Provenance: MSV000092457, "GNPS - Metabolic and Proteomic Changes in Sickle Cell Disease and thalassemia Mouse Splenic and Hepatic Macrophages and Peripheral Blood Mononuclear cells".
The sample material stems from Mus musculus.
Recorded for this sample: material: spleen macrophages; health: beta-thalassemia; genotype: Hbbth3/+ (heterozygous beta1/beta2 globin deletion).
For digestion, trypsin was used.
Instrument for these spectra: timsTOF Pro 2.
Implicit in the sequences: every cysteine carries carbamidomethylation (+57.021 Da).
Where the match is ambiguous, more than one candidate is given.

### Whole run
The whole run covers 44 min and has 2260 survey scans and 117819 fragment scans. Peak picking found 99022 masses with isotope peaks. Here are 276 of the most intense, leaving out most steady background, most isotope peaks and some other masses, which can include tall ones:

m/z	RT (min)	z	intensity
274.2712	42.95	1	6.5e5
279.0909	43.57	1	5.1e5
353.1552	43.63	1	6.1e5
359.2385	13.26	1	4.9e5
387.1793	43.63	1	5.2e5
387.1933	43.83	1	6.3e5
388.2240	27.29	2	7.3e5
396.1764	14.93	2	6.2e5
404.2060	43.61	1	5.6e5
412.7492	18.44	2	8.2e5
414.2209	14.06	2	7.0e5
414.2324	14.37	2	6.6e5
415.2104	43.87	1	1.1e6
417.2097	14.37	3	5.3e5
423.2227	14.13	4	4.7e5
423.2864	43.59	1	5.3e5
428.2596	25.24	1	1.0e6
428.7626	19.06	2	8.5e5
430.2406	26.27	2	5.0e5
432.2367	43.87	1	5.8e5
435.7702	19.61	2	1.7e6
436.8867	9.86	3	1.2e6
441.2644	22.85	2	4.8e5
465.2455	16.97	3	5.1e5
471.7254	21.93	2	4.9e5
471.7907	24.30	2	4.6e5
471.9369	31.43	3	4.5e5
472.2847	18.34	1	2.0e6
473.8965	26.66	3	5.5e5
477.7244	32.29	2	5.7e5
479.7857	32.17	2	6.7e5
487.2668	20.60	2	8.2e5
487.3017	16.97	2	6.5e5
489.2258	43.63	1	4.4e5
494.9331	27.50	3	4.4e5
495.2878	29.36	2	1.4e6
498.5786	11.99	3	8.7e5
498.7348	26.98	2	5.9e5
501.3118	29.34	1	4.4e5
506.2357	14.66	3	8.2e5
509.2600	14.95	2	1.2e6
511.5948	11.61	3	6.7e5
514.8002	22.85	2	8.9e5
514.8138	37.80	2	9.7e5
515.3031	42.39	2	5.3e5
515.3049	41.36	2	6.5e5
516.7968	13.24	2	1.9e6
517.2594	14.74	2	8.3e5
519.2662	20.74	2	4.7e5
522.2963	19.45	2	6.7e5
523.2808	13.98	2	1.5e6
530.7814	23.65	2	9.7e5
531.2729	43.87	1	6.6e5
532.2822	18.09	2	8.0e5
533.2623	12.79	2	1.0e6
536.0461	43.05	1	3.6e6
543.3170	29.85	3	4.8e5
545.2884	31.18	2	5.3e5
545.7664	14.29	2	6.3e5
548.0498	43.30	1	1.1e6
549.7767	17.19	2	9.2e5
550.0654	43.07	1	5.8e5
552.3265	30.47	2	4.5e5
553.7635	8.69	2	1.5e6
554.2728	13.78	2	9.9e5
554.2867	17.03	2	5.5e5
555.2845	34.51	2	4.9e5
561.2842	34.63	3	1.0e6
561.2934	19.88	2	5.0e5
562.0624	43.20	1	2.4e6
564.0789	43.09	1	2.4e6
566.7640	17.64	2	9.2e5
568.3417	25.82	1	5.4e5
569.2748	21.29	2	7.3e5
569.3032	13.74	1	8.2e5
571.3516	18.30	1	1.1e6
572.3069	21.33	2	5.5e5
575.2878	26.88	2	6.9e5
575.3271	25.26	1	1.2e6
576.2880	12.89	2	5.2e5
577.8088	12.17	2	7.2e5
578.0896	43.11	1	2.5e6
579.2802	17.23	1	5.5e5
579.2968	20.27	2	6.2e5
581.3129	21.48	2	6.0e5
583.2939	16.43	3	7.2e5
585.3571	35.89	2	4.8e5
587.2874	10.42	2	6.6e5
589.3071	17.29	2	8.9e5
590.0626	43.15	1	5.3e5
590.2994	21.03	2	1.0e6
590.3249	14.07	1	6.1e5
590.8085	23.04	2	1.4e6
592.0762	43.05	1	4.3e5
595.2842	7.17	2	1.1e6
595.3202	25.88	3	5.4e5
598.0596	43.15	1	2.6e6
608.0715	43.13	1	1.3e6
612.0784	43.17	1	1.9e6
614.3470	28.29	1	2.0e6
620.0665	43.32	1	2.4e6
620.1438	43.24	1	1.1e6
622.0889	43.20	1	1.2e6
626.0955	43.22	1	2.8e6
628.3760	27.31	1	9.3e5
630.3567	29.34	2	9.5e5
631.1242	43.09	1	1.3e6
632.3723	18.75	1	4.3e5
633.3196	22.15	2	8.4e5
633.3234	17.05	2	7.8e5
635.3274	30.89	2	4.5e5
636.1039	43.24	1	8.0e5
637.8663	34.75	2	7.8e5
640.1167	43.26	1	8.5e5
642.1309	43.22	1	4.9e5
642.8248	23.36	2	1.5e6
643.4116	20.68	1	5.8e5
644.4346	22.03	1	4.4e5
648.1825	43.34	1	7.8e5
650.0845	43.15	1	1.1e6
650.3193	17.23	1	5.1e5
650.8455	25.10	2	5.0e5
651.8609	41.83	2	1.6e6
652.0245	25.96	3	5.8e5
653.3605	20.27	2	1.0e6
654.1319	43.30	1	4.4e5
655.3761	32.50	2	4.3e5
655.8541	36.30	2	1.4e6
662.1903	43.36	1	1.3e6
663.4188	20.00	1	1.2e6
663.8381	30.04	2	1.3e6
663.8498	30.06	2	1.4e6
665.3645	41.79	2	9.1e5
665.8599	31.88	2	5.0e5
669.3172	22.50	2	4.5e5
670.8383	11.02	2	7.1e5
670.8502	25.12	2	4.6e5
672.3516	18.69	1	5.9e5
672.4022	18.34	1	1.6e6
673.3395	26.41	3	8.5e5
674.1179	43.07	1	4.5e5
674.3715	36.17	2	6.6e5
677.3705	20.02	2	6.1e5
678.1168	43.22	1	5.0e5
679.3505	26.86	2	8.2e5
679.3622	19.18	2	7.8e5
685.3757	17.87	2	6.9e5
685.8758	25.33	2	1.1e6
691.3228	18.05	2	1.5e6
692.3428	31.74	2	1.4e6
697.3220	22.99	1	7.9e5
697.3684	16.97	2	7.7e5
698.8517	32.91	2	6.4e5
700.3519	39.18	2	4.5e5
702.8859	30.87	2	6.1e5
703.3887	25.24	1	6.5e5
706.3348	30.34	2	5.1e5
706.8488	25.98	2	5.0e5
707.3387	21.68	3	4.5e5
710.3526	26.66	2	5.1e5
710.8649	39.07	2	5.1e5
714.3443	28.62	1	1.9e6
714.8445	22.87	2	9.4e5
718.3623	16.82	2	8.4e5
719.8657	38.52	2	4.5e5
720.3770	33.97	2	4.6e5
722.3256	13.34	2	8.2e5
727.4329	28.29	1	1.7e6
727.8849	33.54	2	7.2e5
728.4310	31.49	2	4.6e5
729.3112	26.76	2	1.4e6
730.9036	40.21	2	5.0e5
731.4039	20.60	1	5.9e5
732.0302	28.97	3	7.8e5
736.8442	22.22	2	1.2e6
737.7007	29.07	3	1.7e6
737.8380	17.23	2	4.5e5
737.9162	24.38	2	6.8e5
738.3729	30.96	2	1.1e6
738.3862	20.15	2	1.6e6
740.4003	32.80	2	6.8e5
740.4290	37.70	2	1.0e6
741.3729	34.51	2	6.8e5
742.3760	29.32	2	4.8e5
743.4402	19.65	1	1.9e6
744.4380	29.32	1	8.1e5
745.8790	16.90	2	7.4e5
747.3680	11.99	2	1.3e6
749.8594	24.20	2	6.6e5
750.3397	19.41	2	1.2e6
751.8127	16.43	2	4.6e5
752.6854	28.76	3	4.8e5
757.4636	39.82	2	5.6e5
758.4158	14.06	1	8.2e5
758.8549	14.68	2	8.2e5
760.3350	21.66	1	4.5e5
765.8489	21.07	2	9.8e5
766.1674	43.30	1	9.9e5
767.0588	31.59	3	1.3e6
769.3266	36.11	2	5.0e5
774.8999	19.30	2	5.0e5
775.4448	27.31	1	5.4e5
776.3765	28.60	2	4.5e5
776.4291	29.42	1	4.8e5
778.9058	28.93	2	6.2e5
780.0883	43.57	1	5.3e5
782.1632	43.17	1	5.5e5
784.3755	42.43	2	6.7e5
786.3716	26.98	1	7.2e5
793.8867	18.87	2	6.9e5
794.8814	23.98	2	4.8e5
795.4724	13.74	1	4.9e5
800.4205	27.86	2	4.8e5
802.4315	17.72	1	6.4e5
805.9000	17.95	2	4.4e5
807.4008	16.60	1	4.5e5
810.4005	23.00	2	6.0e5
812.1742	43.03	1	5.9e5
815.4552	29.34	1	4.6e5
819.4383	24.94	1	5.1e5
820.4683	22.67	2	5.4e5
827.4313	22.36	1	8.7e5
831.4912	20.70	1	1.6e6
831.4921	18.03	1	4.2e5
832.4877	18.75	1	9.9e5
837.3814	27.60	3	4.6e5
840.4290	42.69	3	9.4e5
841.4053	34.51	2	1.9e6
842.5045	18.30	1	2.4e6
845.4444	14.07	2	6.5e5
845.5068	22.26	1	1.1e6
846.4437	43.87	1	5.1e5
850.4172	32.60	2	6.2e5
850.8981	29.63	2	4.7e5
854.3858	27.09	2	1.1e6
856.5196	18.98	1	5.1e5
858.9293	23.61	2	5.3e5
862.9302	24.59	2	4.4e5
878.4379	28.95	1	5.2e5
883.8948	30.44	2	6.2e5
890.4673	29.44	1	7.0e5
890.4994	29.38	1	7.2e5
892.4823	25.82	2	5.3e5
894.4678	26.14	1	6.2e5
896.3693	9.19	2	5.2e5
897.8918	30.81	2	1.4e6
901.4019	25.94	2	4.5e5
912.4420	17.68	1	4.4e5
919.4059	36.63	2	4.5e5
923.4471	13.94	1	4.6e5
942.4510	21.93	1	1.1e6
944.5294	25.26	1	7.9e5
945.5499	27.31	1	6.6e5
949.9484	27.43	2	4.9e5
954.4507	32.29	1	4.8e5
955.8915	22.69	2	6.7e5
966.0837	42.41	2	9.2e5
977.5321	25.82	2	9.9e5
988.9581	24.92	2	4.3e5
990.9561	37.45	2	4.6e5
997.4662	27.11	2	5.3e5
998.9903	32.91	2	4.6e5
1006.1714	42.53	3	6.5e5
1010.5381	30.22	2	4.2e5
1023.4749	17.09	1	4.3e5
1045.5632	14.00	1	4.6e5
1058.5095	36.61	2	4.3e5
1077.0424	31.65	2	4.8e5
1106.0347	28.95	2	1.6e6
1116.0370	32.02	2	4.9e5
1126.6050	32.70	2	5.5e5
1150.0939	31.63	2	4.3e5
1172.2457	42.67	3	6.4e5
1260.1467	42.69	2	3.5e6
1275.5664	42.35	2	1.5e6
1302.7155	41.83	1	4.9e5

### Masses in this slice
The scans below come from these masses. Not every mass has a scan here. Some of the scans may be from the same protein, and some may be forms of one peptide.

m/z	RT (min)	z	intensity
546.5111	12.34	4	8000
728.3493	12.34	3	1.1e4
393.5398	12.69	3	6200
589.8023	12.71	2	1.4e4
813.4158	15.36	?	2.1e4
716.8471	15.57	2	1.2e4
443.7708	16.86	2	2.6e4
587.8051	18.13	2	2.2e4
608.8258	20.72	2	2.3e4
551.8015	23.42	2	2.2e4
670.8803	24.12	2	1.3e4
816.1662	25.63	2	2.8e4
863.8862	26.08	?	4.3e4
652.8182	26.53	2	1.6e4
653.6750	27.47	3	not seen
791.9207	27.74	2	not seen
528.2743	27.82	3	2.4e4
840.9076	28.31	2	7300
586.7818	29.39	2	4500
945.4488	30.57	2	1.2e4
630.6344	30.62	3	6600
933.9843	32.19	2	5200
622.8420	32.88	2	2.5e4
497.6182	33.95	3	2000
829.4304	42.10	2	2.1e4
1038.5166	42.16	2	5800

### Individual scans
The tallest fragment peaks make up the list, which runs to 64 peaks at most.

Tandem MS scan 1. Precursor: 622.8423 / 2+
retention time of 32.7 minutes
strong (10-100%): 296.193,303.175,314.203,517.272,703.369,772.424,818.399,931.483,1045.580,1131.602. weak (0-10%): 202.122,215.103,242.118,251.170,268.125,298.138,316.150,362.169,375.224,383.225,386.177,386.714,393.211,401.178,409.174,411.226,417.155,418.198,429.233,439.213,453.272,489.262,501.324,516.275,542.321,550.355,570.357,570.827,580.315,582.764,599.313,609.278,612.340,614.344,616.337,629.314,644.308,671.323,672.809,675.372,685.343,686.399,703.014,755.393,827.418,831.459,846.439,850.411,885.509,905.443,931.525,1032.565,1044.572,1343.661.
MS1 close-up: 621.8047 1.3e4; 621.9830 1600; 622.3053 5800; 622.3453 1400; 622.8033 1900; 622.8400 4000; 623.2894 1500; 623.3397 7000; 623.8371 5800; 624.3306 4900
Assignments:
215.103 VD internal
296.193 b3-H2O
298.138 LDS-H2O internal
303.175 y2
314.203 b3
316.150 LDS internal
401.178 y3-NH3
418.198 y3
429.233 SLLD internal
517.272 y4
542.321 b5
599.313 y5-NH3
614.344 prec-NH3++
616.337 y5
703.369 y6
818.399 y7
931.483 y8
1044.572 y9
1131.602 y10
Peptide matches:
1. LSLLDSVVDQR (0.99)
From: Nesprin-1 (Syne1, Q6ZWR6)

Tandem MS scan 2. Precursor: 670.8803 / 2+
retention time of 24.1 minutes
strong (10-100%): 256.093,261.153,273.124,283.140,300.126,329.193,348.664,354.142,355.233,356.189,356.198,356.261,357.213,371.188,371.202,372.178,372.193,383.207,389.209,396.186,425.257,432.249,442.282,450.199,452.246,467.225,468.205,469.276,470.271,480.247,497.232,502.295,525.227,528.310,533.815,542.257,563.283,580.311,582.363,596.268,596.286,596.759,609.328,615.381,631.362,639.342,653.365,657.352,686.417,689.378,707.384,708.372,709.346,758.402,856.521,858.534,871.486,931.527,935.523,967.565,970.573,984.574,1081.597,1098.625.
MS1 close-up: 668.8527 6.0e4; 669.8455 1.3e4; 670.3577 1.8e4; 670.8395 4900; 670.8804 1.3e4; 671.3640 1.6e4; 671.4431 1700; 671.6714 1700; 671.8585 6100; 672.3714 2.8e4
Assignments:
261.153 y2
355.233 LIQ internal
356.189 IQN internal
371.188 b3
371.202 y3-H2O
372.193 y3-NH3
389.209 y3
467.225 b4-H2O
468.205 b4-NH3
469.276 LIQN internal
502.295 y4
525.227 b5-NH3
542.257 b5
615.381 y5
686.417 y6
708.372 b7-H2O
709.346 b7-NH3
856.521 y8
935.523 b9-NH3
970.573 y9
1081.597 y10-NH3
1098.625 y10
Peptide matches:
1. IEQNGLALIQNK (0.99)
From: Nesprin-1 (Syne1, Q6ZWR6)

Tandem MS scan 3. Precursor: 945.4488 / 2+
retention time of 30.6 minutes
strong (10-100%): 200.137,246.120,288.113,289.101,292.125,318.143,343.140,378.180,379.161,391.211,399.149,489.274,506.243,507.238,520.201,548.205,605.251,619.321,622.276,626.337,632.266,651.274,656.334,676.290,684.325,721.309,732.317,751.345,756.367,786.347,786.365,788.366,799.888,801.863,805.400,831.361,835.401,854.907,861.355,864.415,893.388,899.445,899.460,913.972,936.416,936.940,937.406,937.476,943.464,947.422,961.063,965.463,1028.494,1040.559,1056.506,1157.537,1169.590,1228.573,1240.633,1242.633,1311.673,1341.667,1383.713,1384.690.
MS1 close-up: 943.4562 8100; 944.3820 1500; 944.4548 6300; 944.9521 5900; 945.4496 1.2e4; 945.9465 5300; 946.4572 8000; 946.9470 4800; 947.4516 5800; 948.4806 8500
Assignments:
200.137 y2-H2O
292.125 b2
378.180 y3
379.161 b3
506.243 y4
619.321 y5
632.266 b6-H2O
656.334 y11++
684.325 b12-NH3++
721.309 b7
756.367 y13++
788.366 y6-NH3
799.888 y14++
805.400 y6
854.907 y15-H2O++
936.940 prec-NH3++
1056.506 y8
1169.590 y9
1240.633 y10
1311.673 y11
Peptide matches:
1. YQSEAAALNHWLQCAK (0.99)
From: Nesprin-1 (Syne1, Q6ZWR6)
Probably co-isolated: NLCCLAEELCHVQSR/2 at m/z 944.92, with y4 489.274, y5 626.337, b6 732.317, y6 786.365, b7 861.355, y7 899.445, y8 1028.494, y9 1157.537, y10 1228.573

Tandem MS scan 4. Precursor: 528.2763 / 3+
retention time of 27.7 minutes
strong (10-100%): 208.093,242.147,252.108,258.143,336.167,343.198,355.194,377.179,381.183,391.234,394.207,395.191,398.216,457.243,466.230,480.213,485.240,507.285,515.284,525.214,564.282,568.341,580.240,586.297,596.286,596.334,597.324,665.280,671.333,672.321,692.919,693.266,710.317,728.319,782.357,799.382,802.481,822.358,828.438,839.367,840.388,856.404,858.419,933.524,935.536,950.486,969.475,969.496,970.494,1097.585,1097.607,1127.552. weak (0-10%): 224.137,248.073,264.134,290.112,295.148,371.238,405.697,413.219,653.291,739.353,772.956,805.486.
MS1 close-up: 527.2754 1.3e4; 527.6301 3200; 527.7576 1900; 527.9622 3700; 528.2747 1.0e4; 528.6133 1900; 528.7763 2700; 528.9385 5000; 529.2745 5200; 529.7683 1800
Assignments:
224.137 b2-H2O
242.147 b2
336.167 y5++
343.198 QLT internal
381.183 y3-NH3
398.216 y3
485.240 y4
564.282 y10++
596.334 b6-H2O
597.324 b6-NH3
671.333 y5
782.357 y6-NH3
799.382 y6
839.367 y7-NH3
856.404 y7
969.496 y8
1127.552 y10
Peptide matches:
1. IQLTSALGQWSNHK (0.99)
From: Nesprin-1 (Syne1, Q6ZWR6)

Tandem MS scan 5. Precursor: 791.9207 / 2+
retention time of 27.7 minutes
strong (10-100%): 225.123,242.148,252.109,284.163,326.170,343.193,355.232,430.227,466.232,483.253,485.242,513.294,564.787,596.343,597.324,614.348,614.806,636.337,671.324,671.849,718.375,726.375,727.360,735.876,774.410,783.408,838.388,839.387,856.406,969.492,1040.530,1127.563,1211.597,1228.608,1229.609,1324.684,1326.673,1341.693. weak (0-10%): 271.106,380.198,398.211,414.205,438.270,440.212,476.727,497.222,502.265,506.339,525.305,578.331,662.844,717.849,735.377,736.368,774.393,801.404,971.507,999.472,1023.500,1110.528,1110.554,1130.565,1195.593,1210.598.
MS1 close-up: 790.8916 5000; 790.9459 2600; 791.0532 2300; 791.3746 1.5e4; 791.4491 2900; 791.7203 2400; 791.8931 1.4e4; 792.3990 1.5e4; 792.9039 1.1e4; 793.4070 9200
Same neutral mass as scan 4, at another charge and at about the same time. The peaks in common include that scan's b2, y3, y4, y5, y7, y8 and y10.
Assignments:
225.123 b2-NH3
242.148 b2
252.109 NH internal
355.232 b3
398.211 y3
430.227 QLTS internal
438.270 b4-H2O
476.727 y8-NH3++
485.242 y4
525.305 b5-H2O
596.343 b6-H2O
597.324 b6-NH3
614.348 b6
614.806 y11++
662.844 y12-NH3++
671.324 y5
726.375 y13-H2O++
735.377 y13++
735.876 y13++ isotope
783.408 prec-NH3++
838.388 y7-H2O
839.387 y7-NH3
856.406 y7
969.492 y8
1023.500 y9-NH3
1040.530 y9
1110.528 y10-NH3
1127.563 y10
1210.598 y11-H2O
1211.597 y11-NH3
1228.608 y11
1229.609 y11 isotope
1324.684 y12-NH3
1341.693 y12
Peptide matches:
1. IQLTSALGQWSNHK (0.99)
From: Nesprin-1 (Syne1, Q6ZWR6)

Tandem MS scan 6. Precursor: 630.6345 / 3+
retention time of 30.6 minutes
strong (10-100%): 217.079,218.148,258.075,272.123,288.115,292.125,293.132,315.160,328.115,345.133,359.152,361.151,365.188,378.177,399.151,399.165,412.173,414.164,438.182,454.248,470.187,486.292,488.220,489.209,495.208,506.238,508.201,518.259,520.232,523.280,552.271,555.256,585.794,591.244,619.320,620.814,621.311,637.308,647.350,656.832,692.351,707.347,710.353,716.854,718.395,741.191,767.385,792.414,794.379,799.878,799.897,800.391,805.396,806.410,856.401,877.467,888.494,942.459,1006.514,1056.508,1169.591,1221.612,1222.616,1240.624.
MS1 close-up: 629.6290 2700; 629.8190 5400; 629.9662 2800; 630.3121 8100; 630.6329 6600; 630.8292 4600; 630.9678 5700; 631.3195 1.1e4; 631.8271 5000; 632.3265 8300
Same neutral mass as scan 3, at another charge and at about the same time. The peaks in common include scan 3's y3, y4, y5, y6, y8, y9, y10 and y14++.
Assignments:
218.148 y2
272.123 EAA internal
292.125 b2
359.152 SEAA internal
361.151 b3-H2O
378.177 y3
489.209 y4-NH3
506.238 y4
508.201 b4
619.320 y5
620.814 y10++
621.311 y10++ isotope
799.897 y14++
805.396 y6
942.459 y7
1056.508 y8
1169.591 y9
1240.624 y10
Peptide matches:
1. YQSEAAALNHWLQCAK (0.99)
From: Nesprin-1 (Syne1, Q6ZWR6)

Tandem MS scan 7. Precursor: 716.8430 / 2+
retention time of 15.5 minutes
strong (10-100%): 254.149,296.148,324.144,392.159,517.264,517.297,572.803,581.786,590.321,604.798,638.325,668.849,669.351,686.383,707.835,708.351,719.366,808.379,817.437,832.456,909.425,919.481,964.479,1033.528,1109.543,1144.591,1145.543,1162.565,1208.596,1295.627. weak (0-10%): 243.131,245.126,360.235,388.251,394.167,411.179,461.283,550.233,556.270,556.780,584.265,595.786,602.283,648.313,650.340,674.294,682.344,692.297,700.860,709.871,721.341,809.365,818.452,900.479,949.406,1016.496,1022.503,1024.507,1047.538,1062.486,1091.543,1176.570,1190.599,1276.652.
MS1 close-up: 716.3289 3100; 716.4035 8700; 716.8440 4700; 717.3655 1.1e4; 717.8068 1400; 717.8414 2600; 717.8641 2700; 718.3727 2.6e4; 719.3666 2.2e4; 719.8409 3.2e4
Assignments:
296.148 a2
324.144 b2
411.179 b3
556.270 b10-H2O++
648.313 y11++
707.835 prec-H2O++
721.341 y6
808.379 y7
909.425 y8
1022.503 y9
1091.543 y10-H2O
1109.543 y10
1295.627 y11
Peptide matches:
1. HWSLTSSQTTER (0.99)
From: Nesprin-1 (Syne1, Q6ZWR6)
Probably co-isolated: ASLENSLEETKGR/2 at m/z 717.36, with y3 360.235, y4 461.283, y5 590.321, y6 719.366, y7 832.456, y8 919.481, y9 1033.528, y10 1162.565

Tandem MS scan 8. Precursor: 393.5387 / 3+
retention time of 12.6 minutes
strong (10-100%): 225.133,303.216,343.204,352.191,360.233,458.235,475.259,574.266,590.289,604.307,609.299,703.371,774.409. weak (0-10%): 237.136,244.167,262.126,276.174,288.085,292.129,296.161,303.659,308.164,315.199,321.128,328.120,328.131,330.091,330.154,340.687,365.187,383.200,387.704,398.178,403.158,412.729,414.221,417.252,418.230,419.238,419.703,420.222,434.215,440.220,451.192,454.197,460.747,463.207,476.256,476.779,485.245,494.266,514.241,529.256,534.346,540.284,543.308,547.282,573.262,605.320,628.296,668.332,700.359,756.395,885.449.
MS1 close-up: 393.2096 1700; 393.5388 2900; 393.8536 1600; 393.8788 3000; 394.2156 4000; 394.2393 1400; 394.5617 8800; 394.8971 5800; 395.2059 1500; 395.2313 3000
Assignments:
292.129 YQ internal
303.216 y2
343.204 y3-NH3
352.191 y6++
360.233 y3
387.704 y7++
458.235 b4-H2O
475.259 y4
476.256 b4
573.262 y5-NH3
590.289 y5
703.371 y6
756.395 y7-H2O
774.409 y7
885.449 y8-NH3
Peptide matches:
1. LYQALDDGKR (0.99)
From: Nesprin-1 (Syne1, Q6ZWR6)

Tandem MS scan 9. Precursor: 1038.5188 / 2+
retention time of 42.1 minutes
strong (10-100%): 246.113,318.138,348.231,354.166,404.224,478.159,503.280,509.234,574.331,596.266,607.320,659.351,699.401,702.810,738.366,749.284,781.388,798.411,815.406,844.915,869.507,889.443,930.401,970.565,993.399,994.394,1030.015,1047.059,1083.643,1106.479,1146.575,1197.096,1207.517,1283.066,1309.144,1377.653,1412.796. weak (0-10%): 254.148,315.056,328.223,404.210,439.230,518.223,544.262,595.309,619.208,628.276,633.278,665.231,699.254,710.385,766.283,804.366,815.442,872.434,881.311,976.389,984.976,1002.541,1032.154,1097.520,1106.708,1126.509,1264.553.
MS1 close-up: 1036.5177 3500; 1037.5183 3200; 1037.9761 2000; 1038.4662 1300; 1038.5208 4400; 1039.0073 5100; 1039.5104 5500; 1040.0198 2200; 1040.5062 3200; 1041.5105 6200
Assignments:
328.223 LLT internal
404.210 y3
478.159 b4
503.280 y4
699.401 y6
869.507 y8
970.565 y9
993.399 b8
1030.015 prec-NH3++
1083.643 y10
1106.479 b9
1207.517 b10
1264.553 b11
1377.653 b12
1412.796 y13
Peptide matches:
1. M(+15.99)DSQWTDLLTGIPVVQEK (0.99)
From: Nesprin-1 (Syne1, Q6ZWR6)

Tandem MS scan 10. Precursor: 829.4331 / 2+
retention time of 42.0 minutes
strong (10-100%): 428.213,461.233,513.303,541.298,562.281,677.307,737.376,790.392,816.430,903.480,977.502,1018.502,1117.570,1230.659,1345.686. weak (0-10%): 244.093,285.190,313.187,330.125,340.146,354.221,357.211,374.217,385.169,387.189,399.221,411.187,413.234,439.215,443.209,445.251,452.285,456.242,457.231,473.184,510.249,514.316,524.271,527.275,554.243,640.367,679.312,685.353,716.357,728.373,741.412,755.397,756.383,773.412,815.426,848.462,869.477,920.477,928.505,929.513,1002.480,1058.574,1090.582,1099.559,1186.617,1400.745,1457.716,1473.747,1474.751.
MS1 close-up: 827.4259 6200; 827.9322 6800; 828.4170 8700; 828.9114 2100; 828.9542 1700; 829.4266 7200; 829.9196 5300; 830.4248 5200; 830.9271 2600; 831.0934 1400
Assignments:
244.093 QD internal
285.190 a3
313.187 b3
387.189 y3-NH3
411.187 b4-NH3
428.213 b4
456.242 QDLV internal
457.231 DLLD internal
461.233 y4
513.303 a5
524.271 b5-NH3
541.298 b5
562.281 y5
640.367 b6
677.307 y6
728.373 y13-H2O++
737.376 y13++
755.397 b7
790.392 y7
903.480 y8
1018.502 y9
1099.559 y10-H2O
1117.570 y10
1230.659 y11
1345.686 y12
1473.747 y13
1474.751 y13 isotope
Peptide matches:
1. ALQDLVDLLDTGQEK (0.99)
From: Nesprin-1 (Syne1, Q6ZWR6)
Probably co-isolated: GVVTIEQIVDTLPDR/2 at m/z 827.95, with b4 357.211, y6 716.357, y7 815.426, y8 928.505

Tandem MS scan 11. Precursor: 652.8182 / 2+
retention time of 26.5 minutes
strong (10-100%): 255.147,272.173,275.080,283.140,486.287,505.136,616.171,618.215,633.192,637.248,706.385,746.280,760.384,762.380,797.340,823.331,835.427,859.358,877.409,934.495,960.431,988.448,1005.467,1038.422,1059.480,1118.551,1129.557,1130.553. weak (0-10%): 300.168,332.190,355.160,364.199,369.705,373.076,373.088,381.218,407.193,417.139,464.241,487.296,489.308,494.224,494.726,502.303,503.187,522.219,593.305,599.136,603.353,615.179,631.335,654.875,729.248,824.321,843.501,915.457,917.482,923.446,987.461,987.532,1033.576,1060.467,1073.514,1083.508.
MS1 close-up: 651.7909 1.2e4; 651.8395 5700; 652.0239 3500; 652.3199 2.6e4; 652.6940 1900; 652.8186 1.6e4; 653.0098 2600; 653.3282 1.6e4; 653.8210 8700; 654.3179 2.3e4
Assignments:
272.173 a2
300.168 b2
494.726 y8-NH3++
505.136 DCND internal
762.380 y6
877.409 y7
987.461 y8-H2O
988.448 y8-NH3
1005.467 y8
1118.551 y9
Peptide matches:
1. WIQDCNDLLK (0.90)
From: Nesprin-1 (Syne1, Q6ZWR6)

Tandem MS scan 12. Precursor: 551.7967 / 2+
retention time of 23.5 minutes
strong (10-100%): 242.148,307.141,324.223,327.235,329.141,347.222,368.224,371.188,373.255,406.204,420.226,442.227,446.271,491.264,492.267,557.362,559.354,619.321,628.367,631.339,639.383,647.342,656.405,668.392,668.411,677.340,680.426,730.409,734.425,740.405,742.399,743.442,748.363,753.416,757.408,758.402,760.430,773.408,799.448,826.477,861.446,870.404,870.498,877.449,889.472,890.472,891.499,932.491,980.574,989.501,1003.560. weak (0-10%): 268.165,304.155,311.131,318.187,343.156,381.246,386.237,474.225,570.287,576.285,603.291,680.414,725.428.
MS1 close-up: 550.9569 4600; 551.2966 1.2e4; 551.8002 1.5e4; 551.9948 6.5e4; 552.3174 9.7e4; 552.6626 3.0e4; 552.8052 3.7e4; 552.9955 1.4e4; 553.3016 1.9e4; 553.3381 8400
Assignments:
242.148 b3
307.141 y2
420.226 y3
491.264 y4
619.321 y5
748.363 y6
861.446 y7
932.491 y8
989.501 y9
Peptide matches:
1. LGALEQALCK (0.99)
From: Nesprin-1 (Syne1, Q6ZWR6)
Probably co-isolated: KKELEEIVQPIISK/3 at m/z 551.99, with b3 386.237, y5 557.362, b5 628.367, b6 757.408

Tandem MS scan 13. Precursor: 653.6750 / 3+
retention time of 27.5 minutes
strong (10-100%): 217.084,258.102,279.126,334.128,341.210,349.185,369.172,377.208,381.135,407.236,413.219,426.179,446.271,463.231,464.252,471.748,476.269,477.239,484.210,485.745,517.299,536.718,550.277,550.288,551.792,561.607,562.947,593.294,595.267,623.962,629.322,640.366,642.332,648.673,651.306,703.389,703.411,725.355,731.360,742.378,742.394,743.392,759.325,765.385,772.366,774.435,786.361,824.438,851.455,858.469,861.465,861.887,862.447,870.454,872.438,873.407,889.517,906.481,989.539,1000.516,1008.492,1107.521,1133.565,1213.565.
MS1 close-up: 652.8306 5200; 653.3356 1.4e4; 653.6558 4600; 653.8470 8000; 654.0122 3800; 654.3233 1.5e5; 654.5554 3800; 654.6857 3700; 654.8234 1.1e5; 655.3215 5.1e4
Assignments:
476.269 y4
477.239 b8-NH3++
484.210 b4-NH3
485.745 b8++
593.294 b10++
703.389 y6
725.355 b6-NH3
742.378 b13++
742.394 b6
774.435 y7
824.438 b7-NH3
851.455 y15++
861.465 y8
989.539 y9
Peptide matches:
1. WADKLQVEQSAVQELSK (0.90)
From: Nesprin-1 (Syne1, Q6ZWR6)

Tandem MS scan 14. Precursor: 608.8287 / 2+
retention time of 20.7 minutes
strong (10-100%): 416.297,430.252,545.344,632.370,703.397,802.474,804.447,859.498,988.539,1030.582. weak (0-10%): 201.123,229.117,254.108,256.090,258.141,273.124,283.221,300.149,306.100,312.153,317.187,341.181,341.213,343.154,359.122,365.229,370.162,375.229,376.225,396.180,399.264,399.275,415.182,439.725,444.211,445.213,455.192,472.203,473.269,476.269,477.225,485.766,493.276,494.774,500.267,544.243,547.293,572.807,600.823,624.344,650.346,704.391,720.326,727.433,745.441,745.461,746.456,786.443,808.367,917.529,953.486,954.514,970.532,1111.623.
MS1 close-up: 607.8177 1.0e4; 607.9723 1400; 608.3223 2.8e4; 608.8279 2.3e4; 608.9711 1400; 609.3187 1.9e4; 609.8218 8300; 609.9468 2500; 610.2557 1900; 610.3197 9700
Assignments:
201.123 a2
229.117 b2
415.182 b4
416.297 y3
430.252 y8++
444.211 a5
472.203 b5
485.766 y9-H2O++
494.774 y9++
545.344 y4
632.370 y5
745.461 y6
802.474 y7
859.498 y8
970.532 y9-H2O
988.539 y9
Peptide matches:
1. DLEGGISELKR (0.99)
From: Nesprin-1 (Syne1, Q6ZWR6)

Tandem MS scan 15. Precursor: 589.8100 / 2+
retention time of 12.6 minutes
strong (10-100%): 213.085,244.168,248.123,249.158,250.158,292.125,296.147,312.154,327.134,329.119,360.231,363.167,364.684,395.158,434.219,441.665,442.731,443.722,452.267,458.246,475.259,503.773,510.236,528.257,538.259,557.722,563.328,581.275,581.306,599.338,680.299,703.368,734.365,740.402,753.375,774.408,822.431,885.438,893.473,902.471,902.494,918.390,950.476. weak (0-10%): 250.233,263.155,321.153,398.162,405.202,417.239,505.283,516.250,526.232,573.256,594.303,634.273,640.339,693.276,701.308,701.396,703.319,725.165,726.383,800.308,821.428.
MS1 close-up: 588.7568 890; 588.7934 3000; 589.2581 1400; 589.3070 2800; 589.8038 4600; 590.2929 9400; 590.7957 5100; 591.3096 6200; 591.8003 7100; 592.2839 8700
Same neutral mass as scan 8, at another charge and at about the same time. Shared peaks include scan 8's y3, y4, y6 and y7.
Assignments:
249.158 a2
360.231 y3
442.731 y8-H2O++
458.246 b4-H2O
475.259 y4
573.256 y5-NH3
581.306 prec-NH3++
703.368 y6
774.408 y7
885.438 y8-NH3
902.471 y8
Peptide matches:
1. LYQALDDGKR (0.99)
From: Nesprin-1 (Syne1, Q6ZWR6)

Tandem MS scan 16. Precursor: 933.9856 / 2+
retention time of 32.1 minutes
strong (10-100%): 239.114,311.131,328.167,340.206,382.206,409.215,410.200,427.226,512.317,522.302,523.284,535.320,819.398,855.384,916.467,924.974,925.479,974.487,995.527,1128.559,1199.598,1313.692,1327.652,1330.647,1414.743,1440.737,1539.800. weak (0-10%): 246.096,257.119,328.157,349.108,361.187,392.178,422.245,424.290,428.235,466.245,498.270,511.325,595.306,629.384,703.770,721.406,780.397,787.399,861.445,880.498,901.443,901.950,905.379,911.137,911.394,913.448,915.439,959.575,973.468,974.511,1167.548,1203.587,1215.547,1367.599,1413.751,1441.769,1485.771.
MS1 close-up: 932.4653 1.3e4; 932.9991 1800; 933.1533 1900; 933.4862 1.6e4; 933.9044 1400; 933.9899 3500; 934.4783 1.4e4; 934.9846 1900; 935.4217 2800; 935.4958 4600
Assignments:
239.114 b2-H2O
311.131 b3-NH3
328.157 b3
409.215 b4-H2O
410.200 b4-NH3
427.226 b4
522.302 b5-H2O
523.284 b5-NH3
595.306 y5
721.406 b7-H2O
855.384 y7-H2O
861.445 y16-NH3++
924.974 prec-H2O++
925.479 prec-NH3++
1128.559 y10
1199.598 y11
1327.652 y12
1440.737 y13
1539.800 y14
Peptide matches:
1. QQAVLQAGVVDYETFAK (0.90)
From: Nesprin-1 (Syne1, Q6ZWR6)

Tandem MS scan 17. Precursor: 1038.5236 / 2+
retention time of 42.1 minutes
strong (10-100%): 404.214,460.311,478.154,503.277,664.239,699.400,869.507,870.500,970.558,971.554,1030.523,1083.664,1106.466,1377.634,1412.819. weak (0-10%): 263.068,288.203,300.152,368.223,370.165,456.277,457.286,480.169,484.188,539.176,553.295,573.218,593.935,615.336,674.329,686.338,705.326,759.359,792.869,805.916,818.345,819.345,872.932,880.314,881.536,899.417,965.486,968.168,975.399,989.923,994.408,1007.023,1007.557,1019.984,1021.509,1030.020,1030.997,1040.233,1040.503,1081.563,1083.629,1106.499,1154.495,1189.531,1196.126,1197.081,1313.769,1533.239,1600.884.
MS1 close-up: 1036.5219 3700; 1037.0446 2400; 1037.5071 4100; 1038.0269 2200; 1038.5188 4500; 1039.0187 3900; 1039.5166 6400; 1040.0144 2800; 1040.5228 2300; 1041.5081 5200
Same precursor as scan 9 and at about the same time. Shared peaks include scan 9's b12, y3, y4, y6, y8, y9, y10 and y13.
Assignments:
263.068 b2
404.214 y3
478.154 b4
503.277 y4
553.295 PVVQE internal
664.239 b5
699.400 y6
869.507 y8
880.314 b7
970.558 y9
975.399 b8-H2O
1030.020 prec-NH3++
1030.523 prec-NH3++ isotope
1083.629 y10
1106.466 b9
1189.531 b10-H2O
1377.634 b12
1412.819 y13
Peptide matches:
1. M(+15.99)DSQWTDLLTGIPVVQEK (0.99)
From: Nesprin-1 (Syne1, Q6ZWR6)

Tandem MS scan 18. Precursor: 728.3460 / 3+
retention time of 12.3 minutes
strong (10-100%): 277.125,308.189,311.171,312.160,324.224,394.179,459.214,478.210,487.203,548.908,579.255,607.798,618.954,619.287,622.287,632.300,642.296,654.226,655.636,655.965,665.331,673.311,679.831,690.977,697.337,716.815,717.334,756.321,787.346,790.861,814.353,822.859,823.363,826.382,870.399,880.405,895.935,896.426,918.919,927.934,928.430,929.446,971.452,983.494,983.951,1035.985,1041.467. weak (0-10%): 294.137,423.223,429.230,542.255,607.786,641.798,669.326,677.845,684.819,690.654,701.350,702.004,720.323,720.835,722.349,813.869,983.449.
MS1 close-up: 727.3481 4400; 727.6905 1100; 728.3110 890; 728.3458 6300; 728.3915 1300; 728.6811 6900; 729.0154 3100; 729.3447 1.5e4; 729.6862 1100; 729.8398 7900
Assignments:
311.171 b3-H2O
312.160 b3-NH3
394.179 y6++
423.223 PLPD internal
487.203 PDHH internal
579.255 y4
618.954 y15+++
619.287 y15+++ isotope
642.296 b11++
684.819 y11-CH4SO++
690.654 y17+++
697.337 PLPDHH internal
716.815 y11++
722.349 prec-H2O+++
787.346 y6
790.861 y13-CH4SO++
813.869 y13-H2O++
814.353 y13-NH3++
822.859 y13++
870.399 y14-H2O++
918.919 y15-H2O++
927.934 y15++
983.449 y16-NH3++
Peptide matches:
1. LSQPLPDHHEELHAEQM(+15.99)R (0.90)
From: Nesprin-1 (Syne1, Q6ZWR6)

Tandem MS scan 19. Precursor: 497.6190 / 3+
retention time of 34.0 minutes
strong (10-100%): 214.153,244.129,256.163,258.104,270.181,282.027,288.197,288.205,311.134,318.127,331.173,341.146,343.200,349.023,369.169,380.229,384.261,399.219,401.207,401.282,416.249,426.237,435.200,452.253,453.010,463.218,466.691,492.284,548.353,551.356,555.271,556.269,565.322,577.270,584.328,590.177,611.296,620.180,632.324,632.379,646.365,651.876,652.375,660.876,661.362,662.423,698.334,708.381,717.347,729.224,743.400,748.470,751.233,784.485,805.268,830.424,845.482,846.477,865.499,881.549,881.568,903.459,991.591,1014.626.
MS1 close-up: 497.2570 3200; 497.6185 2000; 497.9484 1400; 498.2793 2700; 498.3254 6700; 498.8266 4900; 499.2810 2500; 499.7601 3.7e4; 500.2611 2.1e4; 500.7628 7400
Assignments:
288.205 y2
343.200 VKD internal
384.261 y3-NH3
401.207 b4
401.282 y3
463.218 DSLF internal
548.353 y4
651.876 y11-H2O++
652.375 y11-NH3++
660.876 y11++
743.400 b7
748.470 y6
830.424 b8
845.482 y7-H2O
846.477 y7-NH3
991.591 y8
Peptide matches:
1. GLETVKDSLFILR (0.99)
From: Nesprin-1 (Syne1, Q6ZWR6)

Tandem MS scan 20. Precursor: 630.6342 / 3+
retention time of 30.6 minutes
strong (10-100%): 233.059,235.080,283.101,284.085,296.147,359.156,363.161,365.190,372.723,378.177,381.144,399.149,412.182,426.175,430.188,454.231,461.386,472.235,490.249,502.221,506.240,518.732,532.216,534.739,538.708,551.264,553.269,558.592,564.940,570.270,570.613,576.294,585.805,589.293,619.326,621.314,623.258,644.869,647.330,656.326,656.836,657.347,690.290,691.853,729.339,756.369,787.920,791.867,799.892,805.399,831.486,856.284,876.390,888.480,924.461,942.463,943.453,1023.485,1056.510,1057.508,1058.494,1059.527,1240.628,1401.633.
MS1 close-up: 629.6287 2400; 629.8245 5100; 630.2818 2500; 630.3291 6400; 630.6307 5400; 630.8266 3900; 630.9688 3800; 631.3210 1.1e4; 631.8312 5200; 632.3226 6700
Same precursor as scan 6 and at about the same time. Shared peaks include scan 6's y3, y4, y5, y6, y7, y8, y10 and y14++.
Assignments:
359.156 SEAA internal
378.177 y3
506.240 y4
534.739 b10-NH3++
619.326 y5
656.326 y11++
691.853 y12++
756.369 y13++
799.892 y14++
805.399 y6
942.463 y7
1056.510 y8
1057.508 y8 isotope
1240.628 y10
Peptide matches:
1. YQSEAAALNHWLQCAK (0.99)
From: Nesprin-1 (Syne1, Q6ZWR6)

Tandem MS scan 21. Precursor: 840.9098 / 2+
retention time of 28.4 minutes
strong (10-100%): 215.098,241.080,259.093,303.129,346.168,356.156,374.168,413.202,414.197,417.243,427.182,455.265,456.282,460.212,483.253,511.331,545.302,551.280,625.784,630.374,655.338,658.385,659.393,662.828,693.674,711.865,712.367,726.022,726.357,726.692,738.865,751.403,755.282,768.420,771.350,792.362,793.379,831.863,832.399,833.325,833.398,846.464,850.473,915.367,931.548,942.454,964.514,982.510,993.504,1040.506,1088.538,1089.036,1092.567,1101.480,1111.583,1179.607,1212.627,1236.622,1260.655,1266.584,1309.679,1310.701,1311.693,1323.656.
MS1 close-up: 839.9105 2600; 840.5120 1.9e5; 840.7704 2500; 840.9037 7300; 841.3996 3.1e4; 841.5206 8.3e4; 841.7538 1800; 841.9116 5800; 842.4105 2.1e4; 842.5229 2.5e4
Assignments:
241.080 b2-H2O
259.093 b2
417.243 y3
427.182 b4-H2O
545.302 y4
658.385 y5
711.865 y13++
712.367 y13++ isotope
771.350 b8-CH4SO
832.399 prec-NH3++
846.464 y7
993.504 y8
1092.567 y9
1179.607 y10
1236.622 y11
1323.656 y12
Peptide matches:
1. EEVSGSVM(+15.99)STLQELR (0.99)
From: Nesprin-1 (Syne1, Q6ZWR6)

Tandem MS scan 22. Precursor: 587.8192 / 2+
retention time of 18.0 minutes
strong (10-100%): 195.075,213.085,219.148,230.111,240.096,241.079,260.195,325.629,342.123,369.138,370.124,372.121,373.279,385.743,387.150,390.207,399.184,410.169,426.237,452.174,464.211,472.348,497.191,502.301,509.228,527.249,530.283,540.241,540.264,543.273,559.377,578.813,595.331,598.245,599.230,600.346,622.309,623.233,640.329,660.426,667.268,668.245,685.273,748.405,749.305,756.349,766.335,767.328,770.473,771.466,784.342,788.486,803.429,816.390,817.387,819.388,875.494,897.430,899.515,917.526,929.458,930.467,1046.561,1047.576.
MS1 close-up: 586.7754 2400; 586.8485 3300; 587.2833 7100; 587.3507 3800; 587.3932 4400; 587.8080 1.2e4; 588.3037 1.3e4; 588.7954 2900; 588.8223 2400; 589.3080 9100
Assignments:
230.111 a2
240.096 b2-H2O
241.079 b2-NH3
260.195 y2
369.138 b3-H2O
370.124 b3-NH3
373.279 y3
385.743 y7-H2O++
387.150 b3
472.348 y4
497.191 b4-H2O
559.377 y5
578.813 prec-H2O++
598.245 b5-H2O
599.230 b5-NH3
660.426 y6
685.273 b6-H2O
770.473 y7-H2O
771.466 y7-NH3
784.342 b7-H2O
788.486 y7
897.430 b8-H2O
899.515 y8-H2O
917.526 y8
1046.561 y9
Peptide matches:
1. QEEQTSVLLK (0.99)
From: Nesprin-1 (Syne1, Q6ZWR6)

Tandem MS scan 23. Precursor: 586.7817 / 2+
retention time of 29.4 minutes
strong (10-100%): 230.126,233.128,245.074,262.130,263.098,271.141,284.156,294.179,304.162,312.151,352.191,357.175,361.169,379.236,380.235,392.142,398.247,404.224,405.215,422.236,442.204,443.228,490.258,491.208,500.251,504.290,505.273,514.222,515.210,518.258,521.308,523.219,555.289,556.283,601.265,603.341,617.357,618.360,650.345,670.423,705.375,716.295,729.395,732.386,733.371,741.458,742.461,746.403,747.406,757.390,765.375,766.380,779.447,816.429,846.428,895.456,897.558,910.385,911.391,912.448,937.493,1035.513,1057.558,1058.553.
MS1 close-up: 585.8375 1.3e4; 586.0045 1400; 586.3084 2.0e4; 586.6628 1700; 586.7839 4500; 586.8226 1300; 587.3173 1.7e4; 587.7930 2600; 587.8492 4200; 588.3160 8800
Assignments:
233.128 a2
294.179 y2
357.175 EVQ internal
392.142 FDE internal
404.224 y3-H2O
405.215 y3-NH3
422.236 y3
491.208 FDEV internal
521.308 y4
523.219 b4
650.345 y5
765.375 y6
912.448 y7
Peptide matches:
1. M(+15.99)LFDEVQFK (0.99)
From: Nesprin-1 (Syne1, Q6ZWR6)

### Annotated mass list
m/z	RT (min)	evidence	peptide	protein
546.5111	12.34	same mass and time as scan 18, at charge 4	LSQPLPDHHEELHAEQM(+15.99)R	Syne1
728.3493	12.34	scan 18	LSQPLPDHHEELHAEQM(+15.99)R	Syne1
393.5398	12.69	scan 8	LYQALDDGKR	Syne1
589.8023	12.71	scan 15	LYQALDDGKR	Syne1
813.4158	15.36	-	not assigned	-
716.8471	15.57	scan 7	HWSLTSSQTTER	Syne1
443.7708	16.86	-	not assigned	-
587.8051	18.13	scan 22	QEEQTSVLLK	Syne1
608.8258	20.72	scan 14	DLEGGISELKR	Syne1
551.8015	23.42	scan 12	LGALEQALCK	Syne1
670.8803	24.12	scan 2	IEQNGLALIQNK	Syne1
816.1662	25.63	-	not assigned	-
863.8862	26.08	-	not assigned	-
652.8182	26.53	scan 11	WIQDCNDLLK	Syne1
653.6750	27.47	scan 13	WADKLQVEQSAVQELSK	Syne1
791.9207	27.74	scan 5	IQLTSALGQWSNHK	Syne1
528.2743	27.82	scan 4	IQLTSALGQWSNHK	Syne1
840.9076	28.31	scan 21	EEVSGSVM(+15.99)STLQELR	Syne1
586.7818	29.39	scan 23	M(+15.99)LFDEVQFK	Syne1
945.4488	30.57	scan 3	YQSEAAALNHWLQCAK	Syne1
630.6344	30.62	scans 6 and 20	YQSEAAALNHWLQCAK	Syne1
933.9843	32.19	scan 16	QQAVLQAGVVDYETFAK	Syne1
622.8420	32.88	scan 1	LSLLDSVVDQR	Syne1
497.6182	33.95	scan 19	GLETVKDSLFILR	Syne1
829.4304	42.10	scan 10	ALQDLVDLLDTGQEK	Syne1
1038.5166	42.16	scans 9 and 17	M(+15.99)DSQWTDLLTGIPVVQEK	Syne1

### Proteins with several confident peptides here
- Scans 1, 2, 3, 4, 5, 6, 7, 8, 9, 10, 11, 12, 13, 14, 15, 16, 17, 18, 19, 20, 21, 22 and 23: 18 peptides of Nesprin-1 (Syne1, Q6ZWR6). These scans cover residues 6468-6478, 6538-6565, 6597-6611, 6749-6758, 6803-6818, 6887-6904, 7084-7095, 7097-7111, 7126-7139, 7261-7270, 7285-7307, 7336-7362, 7439-7450, 7605-7613 and 7699-7716 of its 8799 residues.